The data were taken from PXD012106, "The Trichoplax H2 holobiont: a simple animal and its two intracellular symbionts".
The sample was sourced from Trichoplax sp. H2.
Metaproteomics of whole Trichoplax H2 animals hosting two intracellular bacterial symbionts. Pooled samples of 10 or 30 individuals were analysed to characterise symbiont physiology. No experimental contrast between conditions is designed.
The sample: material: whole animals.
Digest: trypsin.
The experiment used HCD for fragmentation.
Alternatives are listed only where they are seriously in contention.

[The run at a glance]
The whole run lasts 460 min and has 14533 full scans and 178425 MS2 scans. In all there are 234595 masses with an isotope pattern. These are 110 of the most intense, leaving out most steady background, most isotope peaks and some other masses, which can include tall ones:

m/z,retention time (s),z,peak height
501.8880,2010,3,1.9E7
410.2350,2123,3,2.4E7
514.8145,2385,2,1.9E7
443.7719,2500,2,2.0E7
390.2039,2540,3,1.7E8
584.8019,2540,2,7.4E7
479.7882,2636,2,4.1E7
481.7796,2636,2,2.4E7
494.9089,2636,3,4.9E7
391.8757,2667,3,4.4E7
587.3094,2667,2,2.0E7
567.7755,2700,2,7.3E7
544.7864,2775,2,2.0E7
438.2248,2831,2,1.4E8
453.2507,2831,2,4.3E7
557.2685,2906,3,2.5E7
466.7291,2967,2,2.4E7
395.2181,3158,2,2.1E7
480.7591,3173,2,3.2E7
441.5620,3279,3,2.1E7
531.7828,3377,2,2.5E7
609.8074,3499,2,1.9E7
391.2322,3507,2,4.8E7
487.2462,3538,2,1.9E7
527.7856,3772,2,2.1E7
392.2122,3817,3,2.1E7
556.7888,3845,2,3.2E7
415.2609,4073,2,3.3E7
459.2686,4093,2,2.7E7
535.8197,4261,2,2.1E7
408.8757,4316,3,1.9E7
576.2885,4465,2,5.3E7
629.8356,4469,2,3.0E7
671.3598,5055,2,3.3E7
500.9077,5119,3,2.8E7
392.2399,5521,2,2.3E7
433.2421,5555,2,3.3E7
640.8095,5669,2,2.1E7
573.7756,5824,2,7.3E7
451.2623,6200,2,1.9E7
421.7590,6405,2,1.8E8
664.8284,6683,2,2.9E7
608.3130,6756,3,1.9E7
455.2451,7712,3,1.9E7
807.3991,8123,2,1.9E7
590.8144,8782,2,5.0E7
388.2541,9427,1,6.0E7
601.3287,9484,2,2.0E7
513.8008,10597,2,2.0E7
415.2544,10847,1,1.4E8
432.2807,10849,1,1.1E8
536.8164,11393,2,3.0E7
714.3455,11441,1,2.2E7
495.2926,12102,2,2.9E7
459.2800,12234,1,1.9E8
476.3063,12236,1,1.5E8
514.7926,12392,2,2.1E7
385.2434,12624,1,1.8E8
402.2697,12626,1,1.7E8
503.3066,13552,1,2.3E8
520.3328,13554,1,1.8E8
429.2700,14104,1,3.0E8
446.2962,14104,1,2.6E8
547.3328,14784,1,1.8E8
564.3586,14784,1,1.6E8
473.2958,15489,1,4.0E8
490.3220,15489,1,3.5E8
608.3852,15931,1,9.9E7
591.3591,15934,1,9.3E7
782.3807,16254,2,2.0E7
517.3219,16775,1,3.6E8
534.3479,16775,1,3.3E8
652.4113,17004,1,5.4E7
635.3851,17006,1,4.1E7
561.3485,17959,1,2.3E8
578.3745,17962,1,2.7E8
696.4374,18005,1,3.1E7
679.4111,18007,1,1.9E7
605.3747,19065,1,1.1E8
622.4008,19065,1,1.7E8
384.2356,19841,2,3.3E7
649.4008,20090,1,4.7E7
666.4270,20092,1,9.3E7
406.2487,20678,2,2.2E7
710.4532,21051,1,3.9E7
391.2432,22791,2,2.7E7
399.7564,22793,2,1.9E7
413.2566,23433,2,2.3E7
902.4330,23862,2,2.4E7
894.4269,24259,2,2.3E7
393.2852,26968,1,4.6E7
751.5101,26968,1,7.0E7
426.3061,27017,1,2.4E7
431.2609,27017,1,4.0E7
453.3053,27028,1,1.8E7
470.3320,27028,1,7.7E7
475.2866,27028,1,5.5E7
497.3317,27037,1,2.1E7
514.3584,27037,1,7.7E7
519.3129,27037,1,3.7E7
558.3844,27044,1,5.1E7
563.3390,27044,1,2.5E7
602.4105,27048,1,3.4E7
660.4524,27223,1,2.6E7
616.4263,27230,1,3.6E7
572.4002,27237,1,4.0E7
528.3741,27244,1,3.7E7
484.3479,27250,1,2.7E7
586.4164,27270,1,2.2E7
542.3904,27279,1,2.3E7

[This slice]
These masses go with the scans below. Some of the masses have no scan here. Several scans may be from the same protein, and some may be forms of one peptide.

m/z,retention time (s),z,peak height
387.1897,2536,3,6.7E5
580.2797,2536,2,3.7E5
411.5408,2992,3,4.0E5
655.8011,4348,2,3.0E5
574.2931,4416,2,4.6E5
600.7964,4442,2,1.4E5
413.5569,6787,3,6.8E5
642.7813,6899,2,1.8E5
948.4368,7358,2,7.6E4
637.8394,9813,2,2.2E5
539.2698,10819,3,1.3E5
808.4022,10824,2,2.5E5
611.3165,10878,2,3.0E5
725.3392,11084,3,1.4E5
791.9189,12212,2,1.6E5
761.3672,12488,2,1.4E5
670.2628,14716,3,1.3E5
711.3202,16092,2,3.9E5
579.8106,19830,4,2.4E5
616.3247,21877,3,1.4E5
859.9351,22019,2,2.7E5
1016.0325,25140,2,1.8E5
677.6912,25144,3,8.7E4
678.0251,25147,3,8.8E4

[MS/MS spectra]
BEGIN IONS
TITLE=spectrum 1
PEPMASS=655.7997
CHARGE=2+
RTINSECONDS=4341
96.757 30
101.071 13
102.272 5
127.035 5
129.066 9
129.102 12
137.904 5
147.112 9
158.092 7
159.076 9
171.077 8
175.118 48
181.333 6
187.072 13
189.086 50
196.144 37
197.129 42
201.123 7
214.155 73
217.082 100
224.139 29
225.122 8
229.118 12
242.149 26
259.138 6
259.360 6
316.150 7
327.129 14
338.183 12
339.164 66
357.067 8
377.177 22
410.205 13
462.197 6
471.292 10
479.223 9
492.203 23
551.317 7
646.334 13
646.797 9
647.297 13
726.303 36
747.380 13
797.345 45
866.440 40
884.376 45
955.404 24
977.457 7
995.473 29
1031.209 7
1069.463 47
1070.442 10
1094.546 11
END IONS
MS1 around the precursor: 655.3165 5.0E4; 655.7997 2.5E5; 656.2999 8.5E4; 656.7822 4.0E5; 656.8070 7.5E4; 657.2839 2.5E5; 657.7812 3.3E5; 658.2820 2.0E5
Putative peptide: QLNASAAYDSDR [confident]
Ions assigned: a1 (101.071); y1-NH3 (158.092); internal AS (159.076); y1 (175.118); a2 (214.155); b2-H2O (224.139); b2-NH3 (225.122); b2 (242.149); b3-H2O (338.183); b3-NH3 (339.164); y3 (377.177); b4-NH3 (410.205); y4 (492.203); precursor-H2O++ (646.797); precursor-H2O++ M+1 (647.297); y6 (726.303); y7 (797.345); y8 (884.376); y9 (955.404); y10 (1069.463)

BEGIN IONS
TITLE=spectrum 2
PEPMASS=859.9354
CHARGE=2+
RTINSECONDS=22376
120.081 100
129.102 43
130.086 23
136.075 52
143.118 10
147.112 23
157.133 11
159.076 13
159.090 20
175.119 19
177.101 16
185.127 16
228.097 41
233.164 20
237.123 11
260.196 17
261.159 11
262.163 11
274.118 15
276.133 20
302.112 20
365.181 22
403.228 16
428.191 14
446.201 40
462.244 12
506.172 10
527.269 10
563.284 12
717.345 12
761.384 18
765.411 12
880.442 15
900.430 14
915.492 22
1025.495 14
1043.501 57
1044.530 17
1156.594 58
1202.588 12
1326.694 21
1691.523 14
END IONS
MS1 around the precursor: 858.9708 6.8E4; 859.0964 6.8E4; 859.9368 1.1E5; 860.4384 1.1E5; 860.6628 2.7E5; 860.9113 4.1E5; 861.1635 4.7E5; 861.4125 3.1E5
Putative peptide: STGFAVIYDNLDYLK [confident]
Ions assigned: immonium F (120.081); y1-H2O (129.102); y1-NH3 (130.086); immonium Y (136.075); y1 (147.112); internal TG (159.076); b3-H2O (228.097); y2 (260.196); internal GFA (276.133); b5-H2O (446.201); b6 (563.284); y6 (765.411); y7 (880.442); y8-H2O (1025.495); y8 (1043.501); y9 (1156.594); y11 (1326.694)

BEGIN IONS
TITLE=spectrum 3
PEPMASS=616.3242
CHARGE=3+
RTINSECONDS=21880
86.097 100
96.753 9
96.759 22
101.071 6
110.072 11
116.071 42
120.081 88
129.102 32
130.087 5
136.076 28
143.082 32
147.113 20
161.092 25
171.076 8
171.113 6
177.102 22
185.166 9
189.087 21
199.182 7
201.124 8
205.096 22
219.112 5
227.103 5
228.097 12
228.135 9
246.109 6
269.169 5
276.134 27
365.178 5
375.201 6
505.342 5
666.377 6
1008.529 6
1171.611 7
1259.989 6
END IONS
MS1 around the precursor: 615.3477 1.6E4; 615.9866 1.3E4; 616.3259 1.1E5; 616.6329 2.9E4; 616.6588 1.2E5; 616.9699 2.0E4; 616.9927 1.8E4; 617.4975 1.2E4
Compared with scan 2, this peptide measures about 128.09 Da heavier. The peaks in common include that scan's y1. Shifted by that mass: scan 2's y7 to 1008.529 (y8 here), y8 to 1171.611 (y9 here).
Putative peptide: STGFAVIYDNLDYLKK [fairly confident]
Ions assigned: immonium L/I (86.097); immonium F (120.081); y1-H2O (129.102); y1-NH3 (130.087); immonium Y (136.076); y1 (147.113); a2 (161.092); b2-H2O (171.076); internal AV (171.113); internal GF-CO (177.102); b2 (189.087); internal GF (205.096); internal FA (219.112); b3-H2O (228.097); internal NL (228.135); b3 (246.109); internal GFA (276.134); internal GFAV (375.201); y5 (666.377); y8 (1008.529); y9 (1171.611)

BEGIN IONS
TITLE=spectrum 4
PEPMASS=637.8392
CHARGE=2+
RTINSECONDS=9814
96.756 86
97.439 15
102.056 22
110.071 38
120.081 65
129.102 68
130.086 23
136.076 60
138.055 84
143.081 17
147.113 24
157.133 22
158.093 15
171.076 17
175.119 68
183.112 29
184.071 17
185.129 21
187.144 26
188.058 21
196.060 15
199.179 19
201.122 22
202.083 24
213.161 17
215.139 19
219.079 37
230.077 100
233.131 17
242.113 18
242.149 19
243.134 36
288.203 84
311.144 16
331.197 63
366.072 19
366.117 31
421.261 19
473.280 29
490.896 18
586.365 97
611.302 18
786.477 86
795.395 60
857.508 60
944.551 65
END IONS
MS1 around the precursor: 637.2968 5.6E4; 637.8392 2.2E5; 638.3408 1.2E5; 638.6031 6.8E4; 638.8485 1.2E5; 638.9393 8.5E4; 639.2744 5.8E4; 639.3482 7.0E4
Putative peptide: NDTSATVLANLR [confident]
Ions assigned: y1-NH3 (158.093); y1 (175.119); a2 (202.083); b2 (230.077); y2 (288.203); y4 (473.280); y5 (586.365); y7 (786.477); y8 (857.508); y9 (944.551)

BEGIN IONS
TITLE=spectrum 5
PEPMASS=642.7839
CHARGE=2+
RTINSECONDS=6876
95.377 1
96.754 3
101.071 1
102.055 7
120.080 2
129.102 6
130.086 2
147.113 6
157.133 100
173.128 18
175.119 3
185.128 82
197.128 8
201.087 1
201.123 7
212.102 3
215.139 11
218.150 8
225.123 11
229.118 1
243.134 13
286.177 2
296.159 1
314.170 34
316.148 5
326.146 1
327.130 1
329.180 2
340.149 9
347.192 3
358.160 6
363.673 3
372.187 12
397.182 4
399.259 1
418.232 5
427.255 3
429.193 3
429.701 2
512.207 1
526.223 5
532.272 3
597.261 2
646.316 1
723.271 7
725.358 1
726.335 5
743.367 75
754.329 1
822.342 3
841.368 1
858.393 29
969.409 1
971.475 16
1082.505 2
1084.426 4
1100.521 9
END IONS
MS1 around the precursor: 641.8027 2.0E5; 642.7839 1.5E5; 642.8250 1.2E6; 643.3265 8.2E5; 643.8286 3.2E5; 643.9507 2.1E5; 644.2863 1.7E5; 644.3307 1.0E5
Putative peptide: TVDFVSC(+57.02)GEDR [fairly confident]
Ions assigned: immonium E (102.055); immonium F (120.080); a2 (173.128); y1 (175.119); b2 (201.123); b3 (316.148); y6 (723.271); y7 (822.342); y8 (969.409); y9 (1084.426)

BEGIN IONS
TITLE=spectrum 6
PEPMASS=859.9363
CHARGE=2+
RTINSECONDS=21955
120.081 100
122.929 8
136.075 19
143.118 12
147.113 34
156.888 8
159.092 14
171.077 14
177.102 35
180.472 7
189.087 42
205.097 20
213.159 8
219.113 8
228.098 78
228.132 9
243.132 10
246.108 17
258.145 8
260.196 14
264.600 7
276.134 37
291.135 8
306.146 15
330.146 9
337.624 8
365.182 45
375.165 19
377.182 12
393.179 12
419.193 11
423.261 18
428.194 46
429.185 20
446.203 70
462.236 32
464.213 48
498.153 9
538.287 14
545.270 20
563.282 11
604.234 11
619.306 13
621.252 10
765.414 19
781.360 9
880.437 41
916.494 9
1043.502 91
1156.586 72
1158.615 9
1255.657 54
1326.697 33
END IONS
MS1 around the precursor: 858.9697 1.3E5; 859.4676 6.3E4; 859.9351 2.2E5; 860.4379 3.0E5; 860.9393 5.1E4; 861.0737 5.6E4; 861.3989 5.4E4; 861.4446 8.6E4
The same precursor as scan 2, but 7 min earlier. The peaks in common include scan 2's b6, y1, y2, y6, y7, y8, y9 and y11.
Putative peptide: STGFAVIYDNLDYLK [confident]
Ions assigned: immonium F (120.081); immonium Y (136.075); y1 (147.113); b2-H2O (171.077); internal GF-CO (177.102); b2 (189.087); internal GF (205.097); internal VI (213.159); internal FA (219.113); b3-H2O (228.098); b3 (246.108); y2 (260.196); internal GFA (276.134); internal TGF (306.146); a4 (365.182); b4-H2O (375.165); internal TGFA (377.182); b4 (393.179); y3 (423.261); b5-H2O (446.203); b5 (464.213); y4 (538.287); b6-H2O (545.270); b6 (563.282); y6 (765.414); y7 (880.437); y8 (1043.502); y9 (1156.586); y10 (1255.657); y11 (1326.697)

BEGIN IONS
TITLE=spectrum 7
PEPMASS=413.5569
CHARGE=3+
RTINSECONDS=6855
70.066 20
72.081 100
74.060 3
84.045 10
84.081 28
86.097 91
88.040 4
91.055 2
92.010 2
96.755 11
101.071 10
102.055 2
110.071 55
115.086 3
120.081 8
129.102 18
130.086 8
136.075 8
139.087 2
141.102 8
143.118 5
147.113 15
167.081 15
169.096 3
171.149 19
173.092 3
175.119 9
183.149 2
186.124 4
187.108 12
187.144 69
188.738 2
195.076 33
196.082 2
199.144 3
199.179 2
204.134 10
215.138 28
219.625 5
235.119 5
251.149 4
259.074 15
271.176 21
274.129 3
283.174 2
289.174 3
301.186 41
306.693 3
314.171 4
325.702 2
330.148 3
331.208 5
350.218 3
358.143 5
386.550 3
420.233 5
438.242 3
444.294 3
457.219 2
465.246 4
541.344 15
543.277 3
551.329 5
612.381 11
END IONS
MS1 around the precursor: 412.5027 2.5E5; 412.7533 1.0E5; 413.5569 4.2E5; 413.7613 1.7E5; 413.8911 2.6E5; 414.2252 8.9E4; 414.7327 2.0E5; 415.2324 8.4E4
Putative peptide: QM(+15.99)VVDVLHPGK [confident]
Ions assigned: immonium P (70.066); immonium V (72.081); y1++ (74.060); immonium Q-NH3 (84.045); immonium K-NH3 (84.081); immonium L/I (86.097); immonium D (88.040); a1 (101.071); immonium H (110.071); y1-H2O (129.102); y1-NH3 (130.086); y1 (147.113); internal VV-CO (171.149); y2-H2O (186.124); y2-NH3 (187.108); internal VV (199.144); y2 (204.134); y4++ (219.625); internal HP (235.119); internal LH (251.149); b2-NH3 (259.074); y3-H2O (283.174); y3 (301.186); internal VVD (314.171); y6++ (325.702); internal VLH (350.218); b3-NH3 (358.143); y4-H2O (420.233); y4 (438.242); internal DVLH (465.246); y5 (551.329)

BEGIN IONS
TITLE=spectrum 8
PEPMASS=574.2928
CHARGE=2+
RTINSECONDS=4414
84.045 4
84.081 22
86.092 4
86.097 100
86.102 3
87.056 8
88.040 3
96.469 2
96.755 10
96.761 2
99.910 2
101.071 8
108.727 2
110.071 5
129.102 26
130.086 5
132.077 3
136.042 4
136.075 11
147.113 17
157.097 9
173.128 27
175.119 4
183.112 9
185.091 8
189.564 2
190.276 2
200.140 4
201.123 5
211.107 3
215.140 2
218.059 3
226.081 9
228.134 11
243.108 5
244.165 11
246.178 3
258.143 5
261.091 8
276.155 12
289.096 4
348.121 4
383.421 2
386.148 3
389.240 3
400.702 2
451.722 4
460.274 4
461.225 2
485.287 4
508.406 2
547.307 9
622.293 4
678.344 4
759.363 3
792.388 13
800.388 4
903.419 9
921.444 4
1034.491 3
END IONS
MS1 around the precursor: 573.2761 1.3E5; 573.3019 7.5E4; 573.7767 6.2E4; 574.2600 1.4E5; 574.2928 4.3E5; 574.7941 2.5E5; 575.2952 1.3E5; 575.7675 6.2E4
Putative peptide: INQNMSAIEK [confident]
Ions assigned: immonium E-H2O (84.045); immonium K-NH3 (84.081); immonium L/I (86.097); immonium N (87.056); immonium Q (101.071); y1-H2O (129.102); y1-NH3 (130.086); y1 (147.113); a2 (200.140); b2-NH3 (211.107); b2 (228.134); internal NQ (243.108); y2-H2O (258.143); y2 (276.155); y3 (389.240); y8-H2O++ (451.722); y4 (460.274); y5 (547.307); y6 (678.344); y7 (792.388); y8-NH3 (903.419); y9 (1034.491)

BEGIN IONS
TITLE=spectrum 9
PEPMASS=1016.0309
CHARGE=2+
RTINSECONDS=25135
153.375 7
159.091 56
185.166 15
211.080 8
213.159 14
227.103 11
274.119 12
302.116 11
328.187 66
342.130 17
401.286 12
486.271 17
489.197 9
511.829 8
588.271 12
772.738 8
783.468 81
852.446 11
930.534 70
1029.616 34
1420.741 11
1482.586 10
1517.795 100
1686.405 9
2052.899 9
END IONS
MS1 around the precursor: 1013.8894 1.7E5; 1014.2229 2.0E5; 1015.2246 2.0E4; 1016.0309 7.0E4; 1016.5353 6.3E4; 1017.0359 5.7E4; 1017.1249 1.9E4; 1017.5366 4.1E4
Putative peptide: VLDWPEDFVFPGLDILR [confident]
Ions assigned: immonium W (159.091); a2 (185.166); b2 (213.159); internal PE (227.103); internal DW-CO (274.119); internal DW (302.116); b3 (328.187); internal PED (342.130); y3 (401.286); internal PEDF (489.197); y7 (783.468); y14++ (852.446); y8 (930.534); y9 (1029.616); y12 (1420.741); y13 (1517.795)

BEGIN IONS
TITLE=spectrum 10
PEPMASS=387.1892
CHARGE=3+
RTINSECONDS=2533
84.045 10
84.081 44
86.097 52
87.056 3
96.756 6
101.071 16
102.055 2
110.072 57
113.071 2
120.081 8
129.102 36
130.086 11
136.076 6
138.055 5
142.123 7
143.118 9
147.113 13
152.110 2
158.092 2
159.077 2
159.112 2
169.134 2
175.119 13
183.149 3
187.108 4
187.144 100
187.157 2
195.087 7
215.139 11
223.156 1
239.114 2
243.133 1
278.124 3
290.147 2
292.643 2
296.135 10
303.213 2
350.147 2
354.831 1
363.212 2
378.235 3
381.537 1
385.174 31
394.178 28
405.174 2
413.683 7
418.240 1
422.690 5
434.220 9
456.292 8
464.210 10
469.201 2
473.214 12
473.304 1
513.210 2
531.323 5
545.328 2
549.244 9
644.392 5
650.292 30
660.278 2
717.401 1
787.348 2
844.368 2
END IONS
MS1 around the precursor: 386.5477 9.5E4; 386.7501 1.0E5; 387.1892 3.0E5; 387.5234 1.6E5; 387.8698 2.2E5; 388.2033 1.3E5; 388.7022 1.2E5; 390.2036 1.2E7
Putative peptide: TLTGHTDC(+57.02)VR [confident]
Ions assigned: immonium L/I (86.097); immonium H (110.072); y1-NH3 (158.092); internal TG (159.077); y1 (175.119); a2 (187.144); internal GH (195.087); b2 (215.139); internal HT (239.114); internal TGH-H2O (278.124); internal TGH (296.135); y6-H2O++ (385.174); y6++ (394.178); y7-H2O++ (413.683); y7++ (422.690); y3 (434.220); y8-H2O++ (464.210); y8++ (473.214); y4 (549.244); y5 (650.292); y6 (787.348); y7 (844.368)

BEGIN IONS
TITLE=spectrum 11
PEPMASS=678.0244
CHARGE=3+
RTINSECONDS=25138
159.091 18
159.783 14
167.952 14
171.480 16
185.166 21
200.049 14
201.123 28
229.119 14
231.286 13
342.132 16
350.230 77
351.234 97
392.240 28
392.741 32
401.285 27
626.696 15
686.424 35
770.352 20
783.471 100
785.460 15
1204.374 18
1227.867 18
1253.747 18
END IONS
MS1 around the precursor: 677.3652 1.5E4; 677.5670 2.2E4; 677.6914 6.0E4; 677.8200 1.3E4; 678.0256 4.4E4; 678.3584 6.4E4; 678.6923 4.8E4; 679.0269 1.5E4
Putative peptide: VLDWPEDFVFPGLDILR at M+1 [tentative]
Ions assigned: immonium W (159.091); a2 (185.166); internal PED (342.132); y7++ (392.240); y7++ M+1 (392.741); y3 (401.285); y6 (686.424); y7 (783.471)

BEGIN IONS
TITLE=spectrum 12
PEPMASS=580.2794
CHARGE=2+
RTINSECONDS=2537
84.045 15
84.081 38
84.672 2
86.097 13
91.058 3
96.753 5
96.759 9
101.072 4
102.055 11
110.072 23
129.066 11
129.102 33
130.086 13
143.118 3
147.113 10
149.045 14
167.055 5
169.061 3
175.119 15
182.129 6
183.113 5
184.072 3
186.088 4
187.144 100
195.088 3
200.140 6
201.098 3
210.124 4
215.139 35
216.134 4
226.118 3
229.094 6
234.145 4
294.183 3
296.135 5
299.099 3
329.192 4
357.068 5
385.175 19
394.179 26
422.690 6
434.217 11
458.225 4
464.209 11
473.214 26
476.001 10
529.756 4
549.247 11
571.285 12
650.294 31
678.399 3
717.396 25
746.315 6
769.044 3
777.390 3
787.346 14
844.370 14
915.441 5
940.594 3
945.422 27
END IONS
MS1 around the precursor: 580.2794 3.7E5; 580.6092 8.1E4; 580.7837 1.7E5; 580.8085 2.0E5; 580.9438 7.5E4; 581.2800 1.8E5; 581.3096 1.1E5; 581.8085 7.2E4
Same neutral mass as scan 10, at another charge and at about the same time. The peaks in common include that scan's y3, y4, y5, y6, y6++, y7, y7++ and y8++.
Putative peptide: TLTGHTDC(+57.02)VR [confident]
Ions assigned: immonium L/I (86.097); immonium H (110.072); y1 (175.119); a2 (187.144); internal GH (195.088); b2 (215.139); internal TGH (296.135); y6-H2O++ (385.175); y6++ (394.179); y7++ (422.690); y3 (434.217); y8-H2O++ (464.209); y8++ (473.214); y9++ (529.756); y4 (549.247); y5 (650.294); y6 (787.346); y7 (844.370); y8 (945.422)

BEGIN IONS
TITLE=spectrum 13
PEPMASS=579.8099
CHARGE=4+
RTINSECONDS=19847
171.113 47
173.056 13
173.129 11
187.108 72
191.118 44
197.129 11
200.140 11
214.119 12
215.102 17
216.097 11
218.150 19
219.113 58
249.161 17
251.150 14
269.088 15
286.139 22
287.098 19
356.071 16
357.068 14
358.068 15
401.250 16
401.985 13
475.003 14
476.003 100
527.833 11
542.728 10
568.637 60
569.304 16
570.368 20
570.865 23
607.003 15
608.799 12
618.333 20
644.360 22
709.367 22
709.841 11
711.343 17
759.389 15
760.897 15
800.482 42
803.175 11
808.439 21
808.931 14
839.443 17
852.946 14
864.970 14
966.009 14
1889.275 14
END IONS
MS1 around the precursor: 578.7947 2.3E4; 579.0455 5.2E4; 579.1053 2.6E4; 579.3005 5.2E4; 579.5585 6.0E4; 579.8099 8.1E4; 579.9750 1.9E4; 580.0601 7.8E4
Putative peptide: not identified

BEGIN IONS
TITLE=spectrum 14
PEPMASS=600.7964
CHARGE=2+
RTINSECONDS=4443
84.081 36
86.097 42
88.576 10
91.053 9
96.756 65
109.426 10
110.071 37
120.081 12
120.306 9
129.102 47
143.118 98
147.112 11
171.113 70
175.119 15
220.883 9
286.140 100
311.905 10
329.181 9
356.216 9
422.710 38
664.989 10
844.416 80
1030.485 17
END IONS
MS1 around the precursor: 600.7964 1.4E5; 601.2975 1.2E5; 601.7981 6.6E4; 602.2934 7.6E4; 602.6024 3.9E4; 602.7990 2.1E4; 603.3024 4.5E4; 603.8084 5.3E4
Putative peptide: AVDAPDSEAVAR [leaning]
Ions assigned: a2 (143.118); b2 (171.113); y1 (175.119); b3 (286.140); y8++ (422.710); y8 (844.416); y10 (1030.485)

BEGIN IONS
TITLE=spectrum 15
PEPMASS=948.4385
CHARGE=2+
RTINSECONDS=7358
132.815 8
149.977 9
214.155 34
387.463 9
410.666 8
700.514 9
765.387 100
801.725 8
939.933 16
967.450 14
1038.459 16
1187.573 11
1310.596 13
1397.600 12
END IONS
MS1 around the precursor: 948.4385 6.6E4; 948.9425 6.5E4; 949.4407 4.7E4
Putative peptide: QIEQSSNAASDPFTGTSR [tentative]
Ions assigned: a2 (214.155); y7 (765.387); precursor-NH3++ (939.933); y9 (967.450); y13 (1310.596)

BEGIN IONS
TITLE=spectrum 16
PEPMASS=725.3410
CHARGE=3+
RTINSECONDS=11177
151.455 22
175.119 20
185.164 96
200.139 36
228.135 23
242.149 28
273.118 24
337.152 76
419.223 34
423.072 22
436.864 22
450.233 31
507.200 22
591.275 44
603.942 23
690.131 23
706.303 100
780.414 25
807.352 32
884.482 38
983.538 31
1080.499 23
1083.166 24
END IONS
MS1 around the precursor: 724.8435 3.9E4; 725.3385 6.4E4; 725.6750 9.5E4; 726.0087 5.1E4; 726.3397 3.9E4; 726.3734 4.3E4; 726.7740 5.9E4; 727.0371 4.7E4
Putative peptide: none found

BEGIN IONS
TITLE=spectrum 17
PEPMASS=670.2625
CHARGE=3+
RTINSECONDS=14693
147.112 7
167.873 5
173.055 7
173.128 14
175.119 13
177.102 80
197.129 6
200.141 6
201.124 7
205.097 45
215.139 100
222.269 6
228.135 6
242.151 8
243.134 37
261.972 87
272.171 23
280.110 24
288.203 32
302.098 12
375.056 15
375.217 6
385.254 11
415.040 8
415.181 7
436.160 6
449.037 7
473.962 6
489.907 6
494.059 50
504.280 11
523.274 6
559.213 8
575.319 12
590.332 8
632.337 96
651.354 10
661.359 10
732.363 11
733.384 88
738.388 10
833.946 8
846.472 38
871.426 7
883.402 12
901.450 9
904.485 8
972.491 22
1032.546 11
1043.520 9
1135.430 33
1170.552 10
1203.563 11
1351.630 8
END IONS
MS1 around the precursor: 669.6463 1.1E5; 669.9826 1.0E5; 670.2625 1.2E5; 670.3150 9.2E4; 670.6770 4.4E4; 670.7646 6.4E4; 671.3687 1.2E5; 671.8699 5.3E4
Putative peptide: not identified
Several fragments fit a peptide of similar m/z: LEGDEIFC(+57.02)AAYSHELPR (3+, m/z 669.65): y1 (175.119); b2 (243.134); y2 (272.171); y3 (385.254); b4 (415.181); y5 (651.354); y6 (738.388); y7 (901.450); y8 (972.491); y9 (1043.520); y10 (1203.563)

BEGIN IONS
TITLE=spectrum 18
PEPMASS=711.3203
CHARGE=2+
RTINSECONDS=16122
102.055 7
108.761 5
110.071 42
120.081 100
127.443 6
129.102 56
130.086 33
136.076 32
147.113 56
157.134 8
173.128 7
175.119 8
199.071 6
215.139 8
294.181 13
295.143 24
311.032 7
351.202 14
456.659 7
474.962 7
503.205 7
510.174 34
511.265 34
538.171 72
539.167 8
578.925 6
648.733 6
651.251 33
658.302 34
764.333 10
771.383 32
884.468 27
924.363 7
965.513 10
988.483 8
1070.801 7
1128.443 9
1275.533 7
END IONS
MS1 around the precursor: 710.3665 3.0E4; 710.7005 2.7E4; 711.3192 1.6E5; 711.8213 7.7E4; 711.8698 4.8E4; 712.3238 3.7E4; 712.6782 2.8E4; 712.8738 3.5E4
Putative peptide: C(+39.99)AADHIIC(+57.02)FGFK [leaning]
Ions assigned: immonium H (110.071); immonium F (120.081); y1-H2O (129.102); y1-NH3 (130.086); y1 (147.113); y2 (294.181); y3 (351.202); a5 (510.174); y8++ (511.265); b5 (538.171); b6 (651.251); y5 (658.302); b7 (764.333); y6 (771.383); y7 (884.468); b8 (924.363); b10 (1128.443); b11 (1275.533)

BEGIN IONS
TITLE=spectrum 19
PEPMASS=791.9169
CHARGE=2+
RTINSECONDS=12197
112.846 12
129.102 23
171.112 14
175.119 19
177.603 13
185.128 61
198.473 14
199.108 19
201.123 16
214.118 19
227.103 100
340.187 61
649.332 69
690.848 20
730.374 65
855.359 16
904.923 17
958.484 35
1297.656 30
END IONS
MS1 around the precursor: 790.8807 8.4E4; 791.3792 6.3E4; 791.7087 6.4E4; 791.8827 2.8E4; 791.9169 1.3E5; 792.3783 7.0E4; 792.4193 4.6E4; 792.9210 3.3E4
Putative peptide: LATPEIVEPSEEIR [fairly confident]
Ions assigned: internal TP-CO (171.112); y1 (175.119); b2 (185.128); internal TP (199.108); internal PE (227.103); internal PEI (340.187); y11++ (649.332); y12-H2O++ (690.848); y6 (730.374); y8 (958.484); y11 (1297.656)

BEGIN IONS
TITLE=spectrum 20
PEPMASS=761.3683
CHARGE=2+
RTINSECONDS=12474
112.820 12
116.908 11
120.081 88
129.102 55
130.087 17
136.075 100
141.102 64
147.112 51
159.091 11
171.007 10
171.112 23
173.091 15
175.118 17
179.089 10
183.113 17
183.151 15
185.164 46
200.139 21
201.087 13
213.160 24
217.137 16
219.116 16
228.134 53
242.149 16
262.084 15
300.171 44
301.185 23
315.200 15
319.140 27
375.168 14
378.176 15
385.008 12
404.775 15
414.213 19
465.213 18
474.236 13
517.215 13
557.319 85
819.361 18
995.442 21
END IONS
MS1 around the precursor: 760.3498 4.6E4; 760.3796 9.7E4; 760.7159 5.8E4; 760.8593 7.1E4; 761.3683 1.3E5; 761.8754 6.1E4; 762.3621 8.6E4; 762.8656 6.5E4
Putative peptide: LWNLSTDNLSAC(+57.02)K [confident]
Ions assigned: y1-H2O (129.102); y1-NH3 (130.087); y1 (147.112); immonium W (159.091); b2 (300.171); y3 (378.176); b3 (414.213); y4 (465.213); y9 (995.442)

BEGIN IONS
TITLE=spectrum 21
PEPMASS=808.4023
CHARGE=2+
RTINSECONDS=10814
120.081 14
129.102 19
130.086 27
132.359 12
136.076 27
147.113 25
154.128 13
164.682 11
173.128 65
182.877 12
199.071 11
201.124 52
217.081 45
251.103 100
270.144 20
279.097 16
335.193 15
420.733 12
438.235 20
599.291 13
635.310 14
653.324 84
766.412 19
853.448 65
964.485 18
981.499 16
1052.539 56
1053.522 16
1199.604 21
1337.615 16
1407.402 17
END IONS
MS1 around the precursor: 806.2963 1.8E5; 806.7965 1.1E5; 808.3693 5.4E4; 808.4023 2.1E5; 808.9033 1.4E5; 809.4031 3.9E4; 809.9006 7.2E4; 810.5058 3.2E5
Putative peptide: LSSEFAQSLTNYQK [confident]
Ions assigned: immonium F (120.081); y1-H2O (129.102); y1-NH3 (130.086); immonium Y (136.076); y1 (147.113); a2 (173.128); internal SE-H2O (199.071); b2 (201.124); internal SE (217.081); b3-H2O (270.144); y3 (438.235); b6 (635.310); y5 (653.324); y6 (766.412); y7 (853.448); y8-NH3 (964.485); y8 (981.499); y9 (1052.539); y10 (1199.604)

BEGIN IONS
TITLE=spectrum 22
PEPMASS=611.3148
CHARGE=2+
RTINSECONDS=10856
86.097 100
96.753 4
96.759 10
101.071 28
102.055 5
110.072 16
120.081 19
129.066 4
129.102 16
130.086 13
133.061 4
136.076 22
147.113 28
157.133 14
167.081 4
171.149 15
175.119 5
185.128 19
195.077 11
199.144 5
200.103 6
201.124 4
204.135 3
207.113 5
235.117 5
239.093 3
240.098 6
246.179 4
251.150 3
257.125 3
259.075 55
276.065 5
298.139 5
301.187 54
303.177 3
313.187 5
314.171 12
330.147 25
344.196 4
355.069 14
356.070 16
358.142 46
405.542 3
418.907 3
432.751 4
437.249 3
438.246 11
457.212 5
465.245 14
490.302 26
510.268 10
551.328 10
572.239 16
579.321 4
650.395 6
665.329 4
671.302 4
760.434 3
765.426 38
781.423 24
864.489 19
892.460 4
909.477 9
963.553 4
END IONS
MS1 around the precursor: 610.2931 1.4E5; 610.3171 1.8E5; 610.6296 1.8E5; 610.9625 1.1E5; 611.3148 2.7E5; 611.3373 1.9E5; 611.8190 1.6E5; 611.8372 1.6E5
Against scan 7, the neutral mass is about 17.03 Da lighter. Shared peaks include scan 7's y1, y2, y3, y4 and y5.
Putative peptide: (-17.03)-QM(+15.99)VVDVLHPGK [fairly confident]
Ions assigned: immonium L/I (86.097); immonium Q (101.071); immonium H (110.072); y1-H2O (129.102); y1-NH3 (130.086); y1 (147.113); internal VV-CO (171.149); b2-CH4SO (195.077); internal VV (199.144); y2 (204.135); internal HP (235.117); internal LH (251.150); b2 (259.075); y3 (301.187); internal VVD (314.171); a3 (330.147); b3 (358.142); y8++ (432.751); y4 (438.246); b4 (457.212); internal DVLH (465.245); y5 (551.328); b5 (572.239); precursor-CH4SO++ (579.321); y6 (650.395); b6 (671.302); y7 (765.426); y8 (864.489); y9 (963.553)
Probably co-isolated: IAQQSGFPFVK (2+, m/z 611.34): b2 (185.128); y2 (246.179); b3 (313.187); y4 (490.302); y7 (781.423); y8 (909.477)

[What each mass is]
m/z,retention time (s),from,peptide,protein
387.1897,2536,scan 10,TLTGHTDC(+57.02)VR,Phospholipase A-2-activating protein (B3RNS1)
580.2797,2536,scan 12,TLTGHTDC(+57.02)VR,Phospholipase A-2-activating protein (B3RNS1)
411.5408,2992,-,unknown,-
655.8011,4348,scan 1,QLNASAAYDSDR,Syntaxin (B3S2K7)
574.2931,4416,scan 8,INQNMSAIEK,Syntaxin (B3S2K7)
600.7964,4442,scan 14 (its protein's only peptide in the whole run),AVDAPDSEAVAR (uncertain),"RNA helicase (B3RR36), if the peptide is right (rests on one peptide)"
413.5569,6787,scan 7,QM(+15.99)VVDVLHPGK,40S ribosomal protein S24 (B3SDG9)
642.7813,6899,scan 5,TVDFVSC(+57.02)GEDR,Phospholipase A-2-activating protein (B3RNS1)
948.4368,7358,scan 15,QIEQSSNAASDPFTGTSR (uncertain),"Phospholipase A-2-activating protein (B3RNS1), if the peptide is right"
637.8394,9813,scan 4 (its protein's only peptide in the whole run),NDTSATVLANLR,GHMP kinase C-terminal domain-containing protein (B3S4H5) (rests on one peptide)
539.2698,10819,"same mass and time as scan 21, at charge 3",LSSEFAQSLTNYQK,Syntaxin (B3S2K7)
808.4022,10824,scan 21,LSSEFAQSLTNYQK,Syntaxin (B3S2K7)
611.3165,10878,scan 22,(-17.03)-QM(+15.99)VVDVLHPGK,40S ribosomal protein S24 (B3SDG9)
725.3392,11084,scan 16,unknown,-
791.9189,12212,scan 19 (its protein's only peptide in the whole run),LATPEIVEPSEEIR,TOG domain-containing protein (B3RNQ8) (rests on one peptide)
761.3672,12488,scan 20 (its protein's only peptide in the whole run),LWNLSTDNLSAC(+57.02)K,THO complex subunit 1 (B3SB40) (rests on one peptide)
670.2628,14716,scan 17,unknown,-
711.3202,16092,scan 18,C(+39.99)AADHIIC(+57.02)FGFK (uncertain),"40S ribosomal protein S24 (B3SDG9), if the peptide is right"
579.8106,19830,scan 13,unknown,-
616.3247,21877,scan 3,STGFAVIYDNLDYLKK,40S ribosomal protein S24 (B3SDG9)
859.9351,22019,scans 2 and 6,STGFAVIYDNLDYLK,40S ribosomal protein S24 (B3SDG9)
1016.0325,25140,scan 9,VLDWPEDFVFPGLDILR,Phospholipase A-2-activating protein (B3RNS1)
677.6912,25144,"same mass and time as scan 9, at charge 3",VLDWPEDFVFPGLDILR,Phospholipase A-2-activating protein (B3RNS1)
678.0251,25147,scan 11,VLDWPEDFVFPGLDILR at M+1 (uncertain),"Phospholipase A-2-activating protein (B3RNS1), if the peptide is right"

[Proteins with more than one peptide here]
- Scans 1, 8 and 21: 3 peptides of Syntaxin (TRIADDRAFT_66403, B3S2K7, Trichoplax adhaerens). These scans cover residues 35-44, 82-93 and 102-115 of its 279 residues.
- Scans 2, 3, 6, 7 and 22: 3 peptides of 40S ribosomal protein S24 (TRIADDRAFT_63155, B3SDG9, Trichoplax adhaerens). These scans cover residues 23-33 and 70-85 of its 132 residues. Scan 18 may belong here too.
- Scans 5, 9, 10 and 12: 3 peptides of Phospholipase A-2-activating protein (TRIADDRAFT_21530, B3RNS1, Trichoplax adhaerens). These scans cover residues 128-137, 187-197 and 545-561 of its 629 residues. Scans 11 and 15 may belong here too.